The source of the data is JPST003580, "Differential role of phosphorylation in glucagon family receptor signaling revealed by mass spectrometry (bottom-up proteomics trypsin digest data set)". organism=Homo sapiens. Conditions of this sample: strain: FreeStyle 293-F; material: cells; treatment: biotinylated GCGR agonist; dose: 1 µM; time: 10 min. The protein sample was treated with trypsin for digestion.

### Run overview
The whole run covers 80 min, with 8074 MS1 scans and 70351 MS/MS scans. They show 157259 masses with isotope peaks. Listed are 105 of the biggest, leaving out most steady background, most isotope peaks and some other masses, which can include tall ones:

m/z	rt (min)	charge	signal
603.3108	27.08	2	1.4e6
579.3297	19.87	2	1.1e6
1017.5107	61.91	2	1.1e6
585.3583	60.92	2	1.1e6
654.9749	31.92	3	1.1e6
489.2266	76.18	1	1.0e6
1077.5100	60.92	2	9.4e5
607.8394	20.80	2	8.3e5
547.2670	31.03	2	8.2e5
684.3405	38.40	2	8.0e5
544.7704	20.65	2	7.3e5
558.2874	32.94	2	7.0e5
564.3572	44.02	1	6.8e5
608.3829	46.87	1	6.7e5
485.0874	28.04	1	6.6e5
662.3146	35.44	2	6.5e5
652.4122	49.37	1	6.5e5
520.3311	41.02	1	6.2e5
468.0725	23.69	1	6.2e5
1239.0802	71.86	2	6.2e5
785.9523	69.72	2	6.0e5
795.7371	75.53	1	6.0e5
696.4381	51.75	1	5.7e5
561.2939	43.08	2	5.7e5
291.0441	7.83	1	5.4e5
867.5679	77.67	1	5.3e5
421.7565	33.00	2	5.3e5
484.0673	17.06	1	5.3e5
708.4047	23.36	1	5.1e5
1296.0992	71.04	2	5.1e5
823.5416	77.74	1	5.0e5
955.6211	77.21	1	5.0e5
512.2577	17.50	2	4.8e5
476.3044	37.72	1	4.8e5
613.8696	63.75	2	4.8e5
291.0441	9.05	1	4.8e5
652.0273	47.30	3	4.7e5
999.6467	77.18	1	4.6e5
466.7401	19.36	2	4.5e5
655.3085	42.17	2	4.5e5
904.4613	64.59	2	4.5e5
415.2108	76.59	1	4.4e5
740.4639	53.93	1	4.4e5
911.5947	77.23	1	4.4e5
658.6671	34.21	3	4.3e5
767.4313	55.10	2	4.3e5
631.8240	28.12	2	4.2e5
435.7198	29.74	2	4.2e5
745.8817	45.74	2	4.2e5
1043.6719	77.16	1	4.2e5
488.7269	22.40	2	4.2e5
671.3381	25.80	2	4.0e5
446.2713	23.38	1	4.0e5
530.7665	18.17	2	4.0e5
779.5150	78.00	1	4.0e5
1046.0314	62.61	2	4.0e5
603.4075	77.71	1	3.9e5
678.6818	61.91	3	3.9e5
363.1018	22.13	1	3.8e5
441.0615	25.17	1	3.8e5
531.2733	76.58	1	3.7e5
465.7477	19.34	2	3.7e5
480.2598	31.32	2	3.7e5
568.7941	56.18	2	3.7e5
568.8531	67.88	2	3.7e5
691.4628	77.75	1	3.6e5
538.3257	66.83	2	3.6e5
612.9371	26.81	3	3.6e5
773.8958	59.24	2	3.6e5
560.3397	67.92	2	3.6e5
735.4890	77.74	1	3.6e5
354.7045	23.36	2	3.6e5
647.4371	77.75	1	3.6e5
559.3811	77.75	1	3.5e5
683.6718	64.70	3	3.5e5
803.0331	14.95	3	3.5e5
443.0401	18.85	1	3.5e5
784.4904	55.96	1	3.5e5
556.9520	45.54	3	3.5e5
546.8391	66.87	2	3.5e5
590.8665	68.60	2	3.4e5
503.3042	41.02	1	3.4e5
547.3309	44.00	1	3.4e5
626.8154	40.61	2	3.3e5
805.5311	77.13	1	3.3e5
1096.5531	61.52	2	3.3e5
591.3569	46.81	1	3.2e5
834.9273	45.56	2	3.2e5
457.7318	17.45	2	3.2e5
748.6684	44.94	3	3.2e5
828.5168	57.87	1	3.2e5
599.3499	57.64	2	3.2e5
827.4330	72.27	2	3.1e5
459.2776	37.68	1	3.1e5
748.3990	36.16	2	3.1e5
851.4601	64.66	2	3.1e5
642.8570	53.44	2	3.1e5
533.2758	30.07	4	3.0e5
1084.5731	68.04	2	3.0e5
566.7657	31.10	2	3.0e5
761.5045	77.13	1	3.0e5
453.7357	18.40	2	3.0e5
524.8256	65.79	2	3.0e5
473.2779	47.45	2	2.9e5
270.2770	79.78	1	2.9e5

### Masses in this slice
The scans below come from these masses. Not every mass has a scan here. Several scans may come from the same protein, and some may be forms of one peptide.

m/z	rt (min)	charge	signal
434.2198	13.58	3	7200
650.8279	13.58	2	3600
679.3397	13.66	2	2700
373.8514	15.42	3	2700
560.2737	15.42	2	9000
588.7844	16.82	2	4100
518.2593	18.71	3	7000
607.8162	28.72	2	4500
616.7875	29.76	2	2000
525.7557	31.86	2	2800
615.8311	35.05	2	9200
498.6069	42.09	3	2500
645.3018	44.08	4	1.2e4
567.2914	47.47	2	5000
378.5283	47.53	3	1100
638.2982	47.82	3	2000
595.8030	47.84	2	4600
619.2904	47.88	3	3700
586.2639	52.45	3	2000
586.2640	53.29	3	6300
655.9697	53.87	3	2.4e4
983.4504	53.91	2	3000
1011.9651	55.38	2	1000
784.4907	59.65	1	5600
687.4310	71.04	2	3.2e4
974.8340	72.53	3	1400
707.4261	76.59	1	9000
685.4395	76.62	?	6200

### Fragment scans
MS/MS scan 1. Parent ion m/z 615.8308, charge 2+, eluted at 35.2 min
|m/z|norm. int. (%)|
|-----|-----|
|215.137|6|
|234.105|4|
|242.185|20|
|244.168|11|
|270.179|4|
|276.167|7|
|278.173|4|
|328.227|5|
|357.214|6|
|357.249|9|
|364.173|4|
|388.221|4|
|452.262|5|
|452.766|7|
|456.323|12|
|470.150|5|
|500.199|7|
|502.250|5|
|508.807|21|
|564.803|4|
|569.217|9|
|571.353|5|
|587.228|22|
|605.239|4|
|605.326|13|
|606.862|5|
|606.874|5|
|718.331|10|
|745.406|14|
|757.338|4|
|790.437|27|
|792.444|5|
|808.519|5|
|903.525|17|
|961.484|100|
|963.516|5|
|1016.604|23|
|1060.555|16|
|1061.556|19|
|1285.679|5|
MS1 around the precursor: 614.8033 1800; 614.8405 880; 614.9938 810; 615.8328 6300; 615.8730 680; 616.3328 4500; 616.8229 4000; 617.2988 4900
Best candidate: [Carbamidomethyl]-LVSESSDVLPK
Assignment confidence: good, 85%
Close rivals: none of these (speculative, 15%)
Source protein: Keratin, type II cytoskeletal 8 (KRT8, P05787) (or a close relative)
Assignments: 961.484 (y9), 242.185 (a2), 1061.556 (y10 M+1), 1060.555 (y10), 745.406 (y7), 456.323 (y4), 244.168 (y2), 357.249 (y3), 357.214 (b3), 571.353 (y5), 270.179 (b2), 757.338 (b7-H2O)

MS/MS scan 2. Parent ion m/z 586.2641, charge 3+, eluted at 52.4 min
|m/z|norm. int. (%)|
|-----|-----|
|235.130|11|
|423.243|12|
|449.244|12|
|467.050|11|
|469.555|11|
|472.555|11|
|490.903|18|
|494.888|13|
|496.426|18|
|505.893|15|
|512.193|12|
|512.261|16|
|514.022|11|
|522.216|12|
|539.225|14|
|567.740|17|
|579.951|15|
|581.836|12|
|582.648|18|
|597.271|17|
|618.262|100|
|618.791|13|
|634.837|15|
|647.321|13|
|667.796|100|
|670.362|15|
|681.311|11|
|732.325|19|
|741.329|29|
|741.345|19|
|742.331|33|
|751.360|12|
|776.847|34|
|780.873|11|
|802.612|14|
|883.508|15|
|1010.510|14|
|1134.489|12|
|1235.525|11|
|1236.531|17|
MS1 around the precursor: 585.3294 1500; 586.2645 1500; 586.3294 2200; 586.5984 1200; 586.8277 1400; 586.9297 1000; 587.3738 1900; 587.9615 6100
Best candidate: unknown

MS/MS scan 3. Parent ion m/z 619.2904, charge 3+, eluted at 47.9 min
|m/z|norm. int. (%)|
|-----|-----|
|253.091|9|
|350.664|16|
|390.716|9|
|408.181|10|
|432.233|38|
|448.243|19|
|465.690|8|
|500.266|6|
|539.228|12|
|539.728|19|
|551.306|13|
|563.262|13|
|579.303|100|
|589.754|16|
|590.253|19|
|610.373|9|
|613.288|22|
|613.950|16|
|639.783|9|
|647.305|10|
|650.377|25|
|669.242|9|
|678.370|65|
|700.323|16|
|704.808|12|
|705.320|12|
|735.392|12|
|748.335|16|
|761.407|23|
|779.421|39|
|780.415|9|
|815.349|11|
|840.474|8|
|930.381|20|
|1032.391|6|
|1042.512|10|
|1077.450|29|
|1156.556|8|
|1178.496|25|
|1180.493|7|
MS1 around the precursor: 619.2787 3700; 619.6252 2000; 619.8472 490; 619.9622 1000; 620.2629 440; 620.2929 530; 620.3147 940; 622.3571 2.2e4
Best candidate: RGFAFVTFDDHDSVDK
Assignment confidence: firm, 99%
Close rivals: none close
Source protein: Heterogeneous nuclear ribonucleoprotein A1 (HNRNPA1, P09651) (or a close relative)
Assignments: 579.303 (b5), 678.370 (b6), 779.421 (b7), 432.233 (b4), 1077.450 (y9), 650.377 (a6), 1178.496 (y10), 761.407 (b7-H2O), 613.288 (precursor-H2O³⁺), 930.381 (y8), 448.243 (y4), 590.253 (y10²⁺ M+1), 748.335 (b13²⁺), 589.754 (y10²⁺), 700.323 (y6), 350.664 (y6²⁺), 563.262 (y5), 551.306 (a5), 704.808 (b12²⁺), 539.228 (y9²⁺), 815.349 (y7), 408.181 (y7²⁺), 647.305 (b11²⁺), 465.690 (y8²⁺), 1156.556 (b10)

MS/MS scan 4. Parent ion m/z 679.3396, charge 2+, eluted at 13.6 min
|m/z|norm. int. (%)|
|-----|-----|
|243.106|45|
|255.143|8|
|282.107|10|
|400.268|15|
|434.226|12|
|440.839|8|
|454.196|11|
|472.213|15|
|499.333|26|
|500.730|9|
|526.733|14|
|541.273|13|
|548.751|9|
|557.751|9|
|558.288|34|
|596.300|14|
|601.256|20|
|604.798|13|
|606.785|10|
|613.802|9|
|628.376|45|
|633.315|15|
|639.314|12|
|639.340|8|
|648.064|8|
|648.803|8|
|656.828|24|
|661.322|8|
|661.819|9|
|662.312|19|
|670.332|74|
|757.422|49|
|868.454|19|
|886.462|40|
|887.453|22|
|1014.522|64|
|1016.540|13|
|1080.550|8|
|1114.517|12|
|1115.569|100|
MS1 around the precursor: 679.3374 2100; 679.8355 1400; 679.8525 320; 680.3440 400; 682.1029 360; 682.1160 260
Best candidate: [Carbamidomethyl]-GQTQEEEVRPK
Assignment confidence: fair, 65%
Close rivals: none of these (speculative, 35%)
Source protein: Protein CASC3 (CASC3, O15234), if the peptide is right
Assignments: 1115.569 (y9), 670.332 (precursor-H2O²⁺), 1014.522 (y8), 757.422 (y6), 243.106 (b2), 628.376 (y5), 886.462 (y7), 558.288 (y9²⁺), 499.333 (y4), 601.256 (b5), 868.454 (y7-H2O), 400.268 (y3), 472.213 (b4), 1114.517 (b9), 454.196 (b4-H2O), 557.751 (b9²⁺), 548.751 (b9-H2O²⁺), 613.802 (y10-NH3²⁺)

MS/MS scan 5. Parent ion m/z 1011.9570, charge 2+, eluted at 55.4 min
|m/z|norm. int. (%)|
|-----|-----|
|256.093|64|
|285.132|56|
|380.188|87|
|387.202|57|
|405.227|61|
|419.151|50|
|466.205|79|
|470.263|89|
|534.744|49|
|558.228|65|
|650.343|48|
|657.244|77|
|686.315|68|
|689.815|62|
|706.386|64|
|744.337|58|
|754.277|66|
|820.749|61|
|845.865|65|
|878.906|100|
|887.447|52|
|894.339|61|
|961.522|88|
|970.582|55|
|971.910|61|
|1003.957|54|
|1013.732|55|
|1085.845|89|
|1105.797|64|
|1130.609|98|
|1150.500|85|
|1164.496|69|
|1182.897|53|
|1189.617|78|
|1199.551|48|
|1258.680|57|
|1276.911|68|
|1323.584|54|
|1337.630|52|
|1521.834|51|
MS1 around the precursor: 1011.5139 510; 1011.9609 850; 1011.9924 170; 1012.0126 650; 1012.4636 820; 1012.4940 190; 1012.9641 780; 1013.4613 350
Best candidate: SH[Carbamidomethyl]FEQWGTLTDC[Carbamidomethyl]VVMR
Assignment confidence: speculative, 15%
Close rivals: [Carbamidomethyl]-SHFEQWGTLTDC[Carbamidomethyl]VVMR (speculative, 10%); none of these (fair, 75%)
The doubt is over which residue is modified.
Source protein: Heterogeneous nuclear ribonucleoprotein A1 (HNRNPA1, P09651) (or a close relative), if the peptide is right
Assignments under the best match: 558.228 (b4), 405.227 (y3), 1337.630 (y11)

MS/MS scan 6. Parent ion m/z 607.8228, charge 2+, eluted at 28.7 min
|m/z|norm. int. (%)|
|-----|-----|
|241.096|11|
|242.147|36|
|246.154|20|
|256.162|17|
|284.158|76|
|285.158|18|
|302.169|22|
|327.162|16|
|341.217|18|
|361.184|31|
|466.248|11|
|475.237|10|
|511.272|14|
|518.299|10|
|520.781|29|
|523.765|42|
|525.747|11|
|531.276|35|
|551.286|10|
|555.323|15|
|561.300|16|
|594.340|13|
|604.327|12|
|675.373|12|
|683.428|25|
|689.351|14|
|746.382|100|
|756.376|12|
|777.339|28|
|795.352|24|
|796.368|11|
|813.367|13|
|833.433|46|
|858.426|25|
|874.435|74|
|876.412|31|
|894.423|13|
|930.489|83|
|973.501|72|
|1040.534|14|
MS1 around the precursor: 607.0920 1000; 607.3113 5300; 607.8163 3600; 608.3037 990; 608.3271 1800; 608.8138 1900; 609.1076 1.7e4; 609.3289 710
Best candidate: LQVQGQSIDAR
Assignment confidence: firm, 99%
Close rivals: none close
Source protein: Brain mitochondrial carrier protein 1 (SLC25A14, O95258)
Assignments: 746.382 (y7), 874.435 (y8), 973.501 (y9), 242.147 (b2), 361.184 (y3), 246.154 (y2), 285.158 (int(VQG)), 341.217 (b3), 561.300 (y5), 1040.534 (b10), 689.351 (y6), 551.286 (y10²⁺)

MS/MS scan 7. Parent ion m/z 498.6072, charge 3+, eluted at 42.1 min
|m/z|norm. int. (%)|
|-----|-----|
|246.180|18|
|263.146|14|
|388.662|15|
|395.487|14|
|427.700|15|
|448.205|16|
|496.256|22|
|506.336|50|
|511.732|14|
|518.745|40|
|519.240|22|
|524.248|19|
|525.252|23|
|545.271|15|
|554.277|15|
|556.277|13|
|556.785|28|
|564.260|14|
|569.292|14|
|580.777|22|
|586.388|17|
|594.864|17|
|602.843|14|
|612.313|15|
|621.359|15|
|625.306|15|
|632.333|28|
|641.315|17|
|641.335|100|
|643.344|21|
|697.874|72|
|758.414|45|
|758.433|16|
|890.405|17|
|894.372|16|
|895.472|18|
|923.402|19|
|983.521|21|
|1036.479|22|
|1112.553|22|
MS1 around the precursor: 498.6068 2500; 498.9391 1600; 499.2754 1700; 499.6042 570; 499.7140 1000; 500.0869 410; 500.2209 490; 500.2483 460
Best candidate: VLGIESHHDFLVK
Assignment confidence: firm, 99%
Close rivals: none close
Source protein: Armadillo repeat-containing X-linked protein 3 (ARMCX3, Q9UH62)
Assignments: 641.335 (y11²⁺), 697.874 (y12²⁺), 506.336 (y4), 758.414 (y6), 632.333 (y11-H2O²⁺), 895.472 (y7), 246.180 (y2), 621.359 (y5), 556.277 (y9²⁺)

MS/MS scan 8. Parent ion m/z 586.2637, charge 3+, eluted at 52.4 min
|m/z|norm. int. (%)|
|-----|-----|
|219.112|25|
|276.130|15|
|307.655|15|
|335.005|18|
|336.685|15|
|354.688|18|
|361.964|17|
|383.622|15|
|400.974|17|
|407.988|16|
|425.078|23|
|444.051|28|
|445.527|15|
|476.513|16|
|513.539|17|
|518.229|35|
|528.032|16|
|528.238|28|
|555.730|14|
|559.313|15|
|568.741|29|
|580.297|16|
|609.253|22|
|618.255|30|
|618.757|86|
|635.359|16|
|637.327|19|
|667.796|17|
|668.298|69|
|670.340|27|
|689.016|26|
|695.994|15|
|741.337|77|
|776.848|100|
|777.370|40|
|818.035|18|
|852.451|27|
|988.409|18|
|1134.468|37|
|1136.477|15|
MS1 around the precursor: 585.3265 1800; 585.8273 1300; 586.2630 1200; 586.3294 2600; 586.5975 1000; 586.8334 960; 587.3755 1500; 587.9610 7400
Best candidate: unknown

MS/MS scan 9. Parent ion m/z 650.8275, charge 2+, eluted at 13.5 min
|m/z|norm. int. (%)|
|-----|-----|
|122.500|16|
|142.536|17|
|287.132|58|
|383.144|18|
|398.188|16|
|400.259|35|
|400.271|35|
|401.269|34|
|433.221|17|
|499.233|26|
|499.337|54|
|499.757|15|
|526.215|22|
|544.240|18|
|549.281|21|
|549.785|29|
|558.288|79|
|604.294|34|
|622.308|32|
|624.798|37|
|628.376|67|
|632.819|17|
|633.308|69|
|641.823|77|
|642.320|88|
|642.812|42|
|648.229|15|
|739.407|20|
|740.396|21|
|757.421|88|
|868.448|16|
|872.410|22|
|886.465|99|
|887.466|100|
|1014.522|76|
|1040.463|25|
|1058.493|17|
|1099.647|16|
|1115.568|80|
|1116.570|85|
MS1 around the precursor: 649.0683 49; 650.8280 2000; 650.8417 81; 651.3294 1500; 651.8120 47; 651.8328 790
Best candidate: GQTQEEEVRPK
Assignment confidence: firm, 99%
Close rivals: none close
Source protein: Protein CASC3 (CASC3, O15234)
Assignments: 887.466 (y7 M+1), 886.465 (y7), 642.320 (precursor-NH3²⁺), 757.421 (y6), 1116.570 (y9 M+1), 1115.568 (y9), 558.288 (y9²⁺), 641.823 (precursor-H2O²⁺), 1014.522 (y8), 628.376 (y5), 287.132 (b3), 499.337 (y4), 400.271 (y3), 622.308 (y10²⁺), 549.785 (y9-NH3²⁺), 1040.463 (b9-NH3), 549.281 (y9-H2O²⁺), 740.396 (y6-NH3), 739.407 (y6-H2O), 544.240 (b5), 868.448 (y7-H2O)

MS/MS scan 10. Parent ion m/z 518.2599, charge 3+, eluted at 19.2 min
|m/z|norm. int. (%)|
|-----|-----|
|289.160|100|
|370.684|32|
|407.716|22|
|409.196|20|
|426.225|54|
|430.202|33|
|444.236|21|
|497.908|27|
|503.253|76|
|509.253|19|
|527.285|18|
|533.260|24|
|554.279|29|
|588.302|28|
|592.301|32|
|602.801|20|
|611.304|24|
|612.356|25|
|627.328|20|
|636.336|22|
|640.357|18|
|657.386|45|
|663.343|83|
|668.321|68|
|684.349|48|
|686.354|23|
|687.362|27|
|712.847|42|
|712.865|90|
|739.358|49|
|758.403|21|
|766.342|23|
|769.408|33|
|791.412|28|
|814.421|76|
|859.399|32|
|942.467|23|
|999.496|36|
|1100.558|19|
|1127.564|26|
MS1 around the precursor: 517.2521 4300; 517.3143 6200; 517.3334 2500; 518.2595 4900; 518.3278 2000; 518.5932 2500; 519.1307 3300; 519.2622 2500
Best candidate: [Carbamidomethyl]-AGFRPVEAGGQHGGR
Assignment confidence: fair, 80%
Close rivals: none of these (speculative, 20%)
Source protein: Protein CASC3 (CASC3, O15234), if the peptide is right
Assignments: 289.160 (y3), 712.865 (y14²⁺), 814.421 (b7), 668.321 (y7), 426.225 (y4), 739.358 (y8), 684.349 (y13²⁺), 999.496 (b10), 554.279 (y5), 1127.564 (b11), 611.304 (y6), 942.467 (b9), 407.716 (b7²⁺), 409.196 (y4-NH3)

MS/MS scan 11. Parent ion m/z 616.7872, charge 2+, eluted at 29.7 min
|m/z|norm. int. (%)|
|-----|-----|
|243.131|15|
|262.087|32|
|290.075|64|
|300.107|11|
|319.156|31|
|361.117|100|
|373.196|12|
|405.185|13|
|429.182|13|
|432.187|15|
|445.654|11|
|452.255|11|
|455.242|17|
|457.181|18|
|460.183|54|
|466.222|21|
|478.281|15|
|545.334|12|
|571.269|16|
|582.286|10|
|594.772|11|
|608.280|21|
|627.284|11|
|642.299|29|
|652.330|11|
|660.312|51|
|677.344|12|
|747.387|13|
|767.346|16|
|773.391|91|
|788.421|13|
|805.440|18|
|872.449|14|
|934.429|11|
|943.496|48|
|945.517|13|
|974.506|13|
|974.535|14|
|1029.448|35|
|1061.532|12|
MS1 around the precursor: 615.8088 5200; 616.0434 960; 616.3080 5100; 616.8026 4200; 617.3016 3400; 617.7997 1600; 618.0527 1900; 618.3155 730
Best candidate: C[Carbamidomethyl]EAVIGHFN[Deamidated]GK
Assignment confidence: good, 95%
Close rivals: none close
Source protein: RNA-binding motif, single-stranded-interacting protein 1 (RBMS1, P29558)
Assignments: 361.117 (b3), 773.391 (y7), 290.075 (b2), 460.183 (b4), 660.312 (y6), 943.496 (y9), 1029.448 (b9), 262.087 (a2), 319.156 (y3), 466.222 (y4), 608.280 (precursor-NH3²⁺), 457.181 (int(GHFN[Deamidated])), 767.346 (b7), 432.187 (a4), 872.449 (y8)

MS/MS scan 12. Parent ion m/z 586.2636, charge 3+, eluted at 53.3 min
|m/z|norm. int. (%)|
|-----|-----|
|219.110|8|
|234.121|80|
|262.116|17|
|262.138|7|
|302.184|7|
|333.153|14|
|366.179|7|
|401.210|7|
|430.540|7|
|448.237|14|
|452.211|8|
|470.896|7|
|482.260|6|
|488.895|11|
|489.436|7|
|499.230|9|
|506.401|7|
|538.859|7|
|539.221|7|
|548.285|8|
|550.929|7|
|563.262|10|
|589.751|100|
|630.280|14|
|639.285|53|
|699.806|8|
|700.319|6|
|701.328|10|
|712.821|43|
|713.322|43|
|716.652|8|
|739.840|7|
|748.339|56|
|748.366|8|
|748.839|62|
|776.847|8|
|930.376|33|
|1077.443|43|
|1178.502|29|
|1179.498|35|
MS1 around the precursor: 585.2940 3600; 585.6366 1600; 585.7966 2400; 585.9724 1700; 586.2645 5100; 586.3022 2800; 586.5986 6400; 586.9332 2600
Compared with scan 3, the neutral mass is about 99.08 Da lighter. Recurring here: scan 3's y4, y5, y6, y8, y9, y9²⁺, y10 and y10²⁺. Moved by the same mass: that scan's b4 to 333.153 (b3 here).
Best candidate: [Carbamidomethyl]-GFAFVTFDDHDSVDK
Assignment confidence: tentative, 55%
Close rivals: none of these (tentative, 45%)
Source protein: Heterogeneous nuclear ribonucleoprotein A1 (HNRNPA1, P09651) (or a close relative), if the peptide is right
Assignments: 589.751 (y10²⁺), 234.121 (a2), 748.839 (b13²⁺ M+1), 748.339 (b13²⁺), 639.285 (y11²⁺), 713.322 (y12²⁺ M+1), 712.821 (y12²⁺), 1077.443 (y9), 1179.498 (y10 M+1), 930.376 (y8), 1178.502 (y10), 262.116 (b2), 448.237 (y4), 333.153 (b3), 630.280 (y11-H2O²⁺), 563.262 (y5), 219.110 (int(FA)), 539.221 (y9²⁺), 262.138 (y2), 366.179 (int(FAF)), 739.840 (y13-NH3²⁺), 700.319 (y6)

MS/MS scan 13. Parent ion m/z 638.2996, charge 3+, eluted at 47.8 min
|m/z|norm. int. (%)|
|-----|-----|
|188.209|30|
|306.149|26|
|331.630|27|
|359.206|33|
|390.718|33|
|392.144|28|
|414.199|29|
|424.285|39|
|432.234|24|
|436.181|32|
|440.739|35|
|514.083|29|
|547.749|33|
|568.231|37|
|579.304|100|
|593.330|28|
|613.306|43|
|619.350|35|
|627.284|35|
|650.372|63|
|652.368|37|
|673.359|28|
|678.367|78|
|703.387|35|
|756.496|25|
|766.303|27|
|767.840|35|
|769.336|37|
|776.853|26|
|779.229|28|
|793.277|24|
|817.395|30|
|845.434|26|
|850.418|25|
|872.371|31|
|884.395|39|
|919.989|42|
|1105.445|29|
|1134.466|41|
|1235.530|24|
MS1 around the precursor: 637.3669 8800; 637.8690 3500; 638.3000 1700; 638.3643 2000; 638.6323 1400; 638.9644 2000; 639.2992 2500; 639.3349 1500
Best candidate: RGFAFVTFDDH[Carbamidomethyl]DSVDK
Assignment confidence: speculative, 25%
Close rivals: RGFAFVTFDD[Carbamidomethyl]HDSVDK (speculative, 5%); none of these (fair, 70%)
The doubt is over which residue is modified.
Source protein: Heterogeneous nuclear ribonucleoprotein A1 (HNRNPA1, P09651) (or a close relative), if the peptide is right
Assignments under the best match: 579.304 (b5), 678.367 (b6), 650.372 (a6), 1134.466 (y9), 767.840 (b13-H2O²⁺), 872.371 (y7), 776.853 (b13²⁺), 432.234 (b4), 1235.530 (y10)

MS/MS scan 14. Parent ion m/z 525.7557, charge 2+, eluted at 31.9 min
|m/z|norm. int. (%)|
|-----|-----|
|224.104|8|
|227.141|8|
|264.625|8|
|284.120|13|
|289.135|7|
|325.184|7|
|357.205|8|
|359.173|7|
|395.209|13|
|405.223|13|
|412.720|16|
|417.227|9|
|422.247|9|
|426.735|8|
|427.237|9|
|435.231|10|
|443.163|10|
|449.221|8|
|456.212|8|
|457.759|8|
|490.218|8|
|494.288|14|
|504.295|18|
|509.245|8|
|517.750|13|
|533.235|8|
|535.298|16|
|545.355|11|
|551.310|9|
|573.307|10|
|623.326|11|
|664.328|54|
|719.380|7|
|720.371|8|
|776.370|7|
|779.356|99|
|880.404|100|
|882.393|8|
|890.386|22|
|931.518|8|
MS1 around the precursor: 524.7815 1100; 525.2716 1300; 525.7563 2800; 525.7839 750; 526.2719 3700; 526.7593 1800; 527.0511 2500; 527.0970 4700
Best candidate: [Carbamidomethyl]-LTDC[Carbamidomethyl]VVMR
Assignment confidence: good, 85%
Close rivals: none of these (speculative, 15%)
Source protein: Heterogeneous nuclear ribonucleoprotein A1 (HNRNPA1, P09651) (or a close relative)
Assignments: 880.404 (y7), 779.356 (y6), 664.328 (y5), 504.295 (y4), 490.218 (int(C[Carbamidomethyl]VVM)), 289.135 (y2-NH3), 359.173 (int(C[Carbamidomethyl]VV))

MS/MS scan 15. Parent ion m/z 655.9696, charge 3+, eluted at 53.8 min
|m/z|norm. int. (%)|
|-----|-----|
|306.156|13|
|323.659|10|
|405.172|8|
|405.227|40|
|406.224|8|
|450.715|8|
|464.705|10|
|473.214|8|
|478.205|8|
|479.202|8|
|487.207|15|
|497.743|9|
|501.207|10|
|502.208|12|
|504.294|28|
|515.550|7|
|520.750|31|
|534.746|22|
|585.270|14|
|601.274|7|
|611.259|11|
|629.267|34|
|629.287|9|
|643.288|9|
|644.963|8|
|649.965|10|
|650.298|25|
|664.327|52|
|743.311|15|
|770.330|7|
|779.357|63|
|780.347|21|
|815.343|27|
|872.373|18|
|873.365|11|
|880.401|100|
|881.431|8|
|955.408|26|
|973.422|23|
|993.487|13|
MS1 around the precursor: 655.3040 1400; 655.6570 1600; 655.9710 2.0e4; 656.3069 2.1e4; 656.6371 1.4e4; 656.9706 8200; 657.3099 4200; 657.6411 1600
Relative to scan 14, the neutral mass is about 915.39 Da heavier. The peaks in common include scan 14's y4, y5, y6 and y7.
Best candidate: SHFEQWGTLTDC[Carbamidomethyl]VVMR
Assignment confidence: firm, 99%
Close rivals: none close
Source protein: Heterogeneous nuclear ribonucleoprotein A1 (HNRNPA1, P09651) (or a close relative)
Assignments: 880.401 (y7), 779.357 (y6), 664.327 (y5), 405.227 (y3), 629.267 (b5), 504.294 (y4), 815.343 (b6), 955.408 (b8-H2O), 650.298 (precursor-NH3³⁺), 973.422 (b8), 534.746 (b9-H2O²⁺), 872.373 (b7), 487.207 (b8²⁺), 585.270 (b10-H2O²⁺), 993.487 (y8), 306.156 (y2), 611.259 (b5-H2O), 649.965 (precursor-H2O³⁺), 501.207 (b4), 643.288 (b11-NH3²⁺), 473.214 (a4), 478.205 (b8-H2O²⁺), 601.274 (a5)

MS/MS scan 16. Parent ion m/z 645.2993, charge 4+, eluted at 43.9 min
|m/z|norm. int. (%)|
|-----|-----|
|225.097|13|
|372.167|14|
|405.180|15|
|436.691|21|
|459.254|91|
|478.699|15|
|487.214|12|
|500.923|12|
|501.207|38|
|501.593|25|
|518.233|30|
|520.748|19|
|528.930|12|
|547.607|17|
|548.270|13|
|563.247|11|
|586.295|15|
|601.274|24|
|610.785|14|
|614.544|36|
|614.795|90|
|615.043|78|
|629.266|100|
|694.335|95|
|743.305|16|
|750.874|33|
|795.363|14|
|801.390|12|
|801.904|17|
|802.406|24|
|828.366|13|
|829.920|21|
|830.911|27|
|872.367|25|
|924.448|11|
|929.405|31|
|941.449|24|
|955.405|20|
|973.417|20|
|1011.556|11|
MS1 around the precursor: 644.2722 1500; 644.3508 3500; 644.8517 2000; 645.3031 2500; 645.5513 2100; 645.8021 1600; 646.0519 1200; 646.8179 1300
Best candidate: unassigned

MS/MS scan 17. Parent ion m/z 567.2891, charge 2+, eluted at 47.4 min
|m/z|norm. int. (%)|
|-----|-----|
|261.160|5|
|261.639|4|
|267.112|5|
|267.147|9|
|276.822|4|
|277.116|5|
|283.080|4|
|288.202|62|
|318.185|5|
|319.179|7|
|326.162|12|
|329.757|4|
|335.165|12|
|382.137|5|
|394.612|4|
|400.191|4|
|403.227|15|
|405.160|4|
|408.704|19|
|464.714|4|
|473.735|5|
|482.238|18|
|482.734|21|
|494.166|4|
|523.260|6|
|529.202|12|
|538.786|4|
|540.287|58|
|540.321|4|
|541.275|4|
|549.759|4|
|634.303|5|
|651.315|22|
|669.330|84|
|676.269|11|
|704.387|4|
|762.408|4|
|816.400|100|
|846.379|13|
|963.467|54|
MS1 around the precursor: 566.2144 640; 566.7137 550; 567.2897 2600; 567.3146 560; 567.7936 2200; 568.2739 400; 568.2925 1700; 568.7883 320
Best candidate: GLFFEHDLR
Assignment confidence: firm, 99%
Close rivals: none close
Source protein: Protein CASC3 (CASC3, O15234)
Assignments: 816.400 (y6), 669.330 (y5), 288.202 (y2), 540.287 (y4), 963.467 (y7), 651.315 (y5-H2O), 408.704 (y6²⁺), 482.238 (y7²⁺), 403.227 (y3), 846.379 (b7), 326.162 (y5-H2O²⁺), 335.165 (y5²⁺), 529.202 (int(FEHD)), 523.260 (y4-NH3), 382.137 (int(EHD)), 261.160 (int(LF)), 277.116 (int(FE)), 318.185 (b3), 538.786 (y8²⁺), 261.639 (y4-H2O²⁺), 400.191 (y6-NH3²⁺)

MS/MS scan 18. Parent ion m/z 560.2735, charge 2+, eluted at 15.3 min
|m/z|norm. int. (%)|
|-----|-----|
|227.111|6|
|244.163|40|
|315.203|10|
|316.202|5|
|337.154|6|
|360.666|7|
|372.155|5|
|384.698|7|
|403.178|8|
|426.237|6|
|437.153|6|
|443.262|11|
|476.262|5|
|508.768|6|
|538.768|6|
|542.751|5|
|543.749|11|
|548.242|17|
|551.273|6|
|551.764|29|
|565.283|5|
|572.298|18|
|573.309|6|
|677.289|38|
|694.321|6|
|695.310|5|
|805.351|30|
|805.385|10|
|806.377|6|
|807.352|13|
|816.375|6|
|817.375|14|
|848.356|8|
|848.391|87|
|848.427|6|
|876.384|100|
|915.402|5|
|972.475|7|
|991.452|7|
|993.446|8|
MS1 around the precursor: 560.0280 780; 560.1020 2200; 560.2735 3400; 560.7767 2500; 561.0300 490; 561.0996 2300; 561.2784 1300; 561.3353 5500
Best candidate: FREDEQAPK
Assignment confidence: firm, 99%
Close rivals: none close
Source protein: Protein CASC3 (CASC3, O15234)
Assignments: 876.384 (b7), 848.391 (a7), 244.163 (y2), 677.289 (b5), 805.351 (b6), 551.764 (precursor-NH3²⁺), 572.298 (y5), 548.242 (b4), 443.262 (y4), 315.203 (y3), 403.178 (b6²⁺), 972.475 (y8), 816.375 (y7), 426.237 (y4-NH3), 551.273 (precursor-H2O²⁺)

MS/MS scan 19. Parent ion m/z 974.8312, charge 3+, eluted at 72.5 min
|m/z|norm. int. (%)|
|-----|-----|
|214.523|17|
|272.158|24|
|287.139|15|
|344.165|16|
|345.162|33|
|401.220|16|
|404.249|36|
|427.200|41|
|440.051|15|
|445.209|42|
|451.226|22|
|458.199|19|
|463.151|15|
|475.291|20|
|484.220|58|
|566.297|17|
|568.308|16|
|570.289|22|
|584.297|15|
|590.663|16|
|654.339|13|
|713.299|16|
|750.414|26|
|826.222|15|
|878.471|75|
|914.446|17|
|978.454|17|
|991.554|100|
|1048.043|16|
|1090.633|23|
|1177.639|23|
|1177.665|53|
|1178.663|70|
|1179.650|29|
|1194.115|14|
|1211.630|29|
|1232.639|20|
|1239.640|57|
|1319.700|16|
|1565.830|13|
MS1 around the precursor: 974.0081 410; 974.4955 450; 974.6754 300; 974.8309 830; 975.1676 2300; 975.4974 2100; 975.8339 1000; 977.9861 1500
Best candidate: [Acetyl]-MLGTGPAAATTAATTSSNVSVLQQFASGLK
Assignment confidence: good, 90%
Close rivals: none close
Source protein: Serine/threonine-protein kinase mTOR (MTOR, P42345)
Assignments: 991.554 (y9), 878.471 (y8), 1178.663 (y11 M+1), 484.220 (b5-H2O), 1239.640 (y26²⁺), 1177.665 (y11), 445.209 (b4), 427.200 (b4-H2O), 404.249 (y4), 750.414 (y7), 272.158 (int(LGT)), 1090.633 (y10), 475.291 (y5), 344.165 (b3), 287.139 (b2)

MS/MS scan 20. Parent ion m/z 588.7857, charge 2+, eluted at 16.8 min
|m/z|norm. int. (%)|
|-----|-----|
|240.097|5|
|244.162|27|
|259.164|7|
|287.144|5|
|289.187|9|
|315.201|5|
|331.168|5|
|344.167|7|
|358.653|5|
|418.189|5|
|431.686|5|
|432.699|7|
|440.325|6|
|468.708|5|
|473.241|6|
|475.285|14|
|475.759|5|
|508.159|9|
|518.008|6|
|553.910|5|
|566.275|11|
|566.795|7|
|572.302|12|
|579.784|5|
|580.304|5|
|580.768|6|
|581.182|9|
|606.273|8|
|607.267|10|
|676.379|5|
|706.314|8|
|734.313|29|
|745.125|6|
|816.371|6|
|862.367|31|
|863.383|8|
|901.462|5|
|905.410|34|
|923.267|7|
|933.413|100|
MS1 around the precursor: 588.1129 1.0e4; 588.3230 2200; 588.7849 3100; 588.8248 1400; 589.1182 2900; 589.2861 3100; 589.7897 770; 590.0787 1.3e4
Against scan 18, this peptide measures about 57.02 Da heavier. The peaks in common include scan 18's y2, y3, y5 and y7. Moved by the same mass, divided by the ion's charge: scan 18's b5 to 734.313, b6 to 862.367, b6²⁺ to 431.686.
Best candidate: [Carbamidomethyl]-FREDEQAPK
Assignment confidence: fair, 65%
Close rivals: none of these (speculative, 35%)
Source protein: Protein CASC3 (CASC3, O15234), if the peptide is right
Assignments: 862.367 (b6), 734.313 (b5), 244.162 (y2), 572.302 (y5), 706.314 (a5), 344.167 (y6²⁺), 816.371 (y7), 431.686 (b6²⁺), 315.201 (y3), 579.784 (precursor-H2O²⁺), 358.653 (b5-H2O²⁺)

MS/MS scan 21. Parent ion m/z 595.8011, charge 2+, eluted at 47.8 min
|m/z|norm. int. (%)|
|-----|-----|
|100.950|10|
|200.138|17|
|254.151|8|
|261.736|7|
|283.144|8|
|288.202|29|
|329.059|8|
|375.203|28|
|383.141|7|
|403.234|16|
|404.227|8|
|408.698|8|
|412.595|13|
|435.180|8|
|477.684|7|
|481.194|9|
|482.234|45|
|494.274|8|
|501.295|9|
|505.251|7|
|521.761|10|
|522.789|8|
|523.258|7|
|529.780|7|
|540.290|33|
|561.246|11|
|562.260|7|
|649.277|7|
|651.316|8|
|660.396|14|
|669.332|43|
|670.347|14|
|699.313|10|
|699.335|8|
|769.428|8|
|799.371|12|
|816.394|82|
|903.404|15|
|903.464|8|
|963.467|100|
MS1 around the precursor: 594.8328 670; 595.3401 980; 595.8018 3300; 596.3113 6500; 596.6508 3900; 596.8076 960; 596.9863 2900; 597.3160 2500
Against scan 17, this peptide measures about 57.02 Da heavier. Shared peaks include that scan's y2, y3, y4, y5, y6, y6²⁺, y7 and y7²⁺. Moved by the same mass: scan 17's b3 to 375.203, b7 to 903.404.
Best candidate: [Carbamidomethyl]-GLFFEHDLR
Assignment confidence: fair, 75%
Close rivals: none of these (speculative, 25%)
Source protein: Protein CASC3 (CASC3, O15234), if the peptide is right
Assignments: 963.467 (y7), 816.394 (y6), 482.234 (y7²⁺), 669.332 (y5), 540.290 (y4), 288.202 (y2), 375.203 (b3), 200.138 (a2), 403.234 (y3), 903.404 (b7), 799.371 (y6-NH3), 561.246 (int(FFEH)), 651.316 (b5), 408.698 (y6²⁺), 523.258 (y4-NH3), 529.780 (y8-H2O²⁺)

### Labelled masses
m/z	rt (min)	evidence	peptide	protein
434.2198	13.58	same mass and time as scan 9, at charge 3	GQTQEEEVRPK	CASC3
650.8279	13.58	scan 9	GQTQEEEVRPK	CASC3
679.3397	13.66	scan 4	[Carbamidomethyl]-GQTQEEEVRPK (uncertain)	CASC3, if the peptide is right
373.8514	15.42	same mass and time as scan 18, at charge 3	FREDEQAPK	CASC3
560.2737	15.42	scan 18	FREDEQAPK	CASC3
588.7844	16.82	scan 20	[Carbamidomethyl]-FREDEQAPK (uncertain)	CASC3, if the peptide is right
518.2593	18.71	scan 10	[Carbamidomethyl]-AGFRPVEAGGQHGGR (uncertain)	CASC3, if the peptide is right
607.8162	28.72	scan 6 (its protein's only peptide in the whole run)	LQVQGQSIDAR	SLC25A14 (rests on one peptide)
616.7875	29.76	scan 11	C[Carbamidomethyl]EAVIGHFN[Deamidated]GK	RBMS1
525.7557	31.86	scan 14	[Carbamidomethyl]-LTDC[Carbamidomethyl]VVMR	HNRNPA1 (or a close relative)
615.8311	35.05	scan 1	[Carbamidomethyl]-LVSESSDVLPK	KRT8 (or a close relative)
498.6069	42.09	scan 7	VLGIESHHDFLVK	ARMCX3
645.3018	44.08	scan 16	not assigned	-
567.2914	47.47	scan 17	GLFFEHDLR	CASC3
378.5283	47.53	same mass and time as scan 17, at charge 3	GLFFEHDLR	CASC3
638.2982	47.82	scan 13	RGFAFVTFDDH[Carbamidomethyl]DSVDK (only a guess)	HNRNPA1 (or a close relative), if the peptide is right
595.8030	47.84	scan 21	[Carbamidomethyl]-GLFFEHDLR (uncertain)	CASC3, if the peptide is right
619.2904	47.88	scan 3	RGFAFVTFDDHDSVDK	HNRNPA1 (or a close relative)
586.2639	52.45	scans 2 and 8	not assigned	-
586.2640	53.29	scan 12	[Carbamidomethyl]-GFAFVTFDDHDSVDK (uncertain)	HNRNPA1 (or a close relative), if the peptide is right
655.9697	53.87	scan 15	SHFEQWGTLTDC[Carbamidomethyl]VVMR	HNRNPA1 (or a close relative)
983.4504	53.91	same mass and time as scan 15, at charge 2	SHFEQWGTLTDC[Carbamidomethyl]VVMR	HNRNPA1 (or a close relative)
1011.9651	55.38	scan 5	SH[Carbamidomethyl]FEQWGTLTDC[Carbamidomethyl]VVMR (only a guess)	HNRNPA1 (or a close relative), if the peptide is right
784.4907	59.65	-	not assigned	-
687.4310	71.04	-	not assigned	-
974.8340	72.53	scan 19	[Acetyl]-MLGTGPAAATTAATTSSNVSVLQQFASGLK	MTOR
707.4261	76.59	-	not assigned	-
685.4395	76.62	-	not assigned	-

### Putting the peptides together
- Scans 3, 14 and 15: 3 peptides of Heterogeneous nuclear ribonucleoprotein A1 (HNRNPA1, P09651). These scans cover residues 32-47 and 146-161 of its 372 residues. Each could also come from a close relative. Scans 5, 12 and 13 may belong here too.
- Scans 9, 17 and 18: 3 peptides of Protein CASC3 (CASC3, O15234). These scans cover residues 186-205 and 223-231 of its 703 residues. Scans 4, 10, 20 and 21 may belong here too.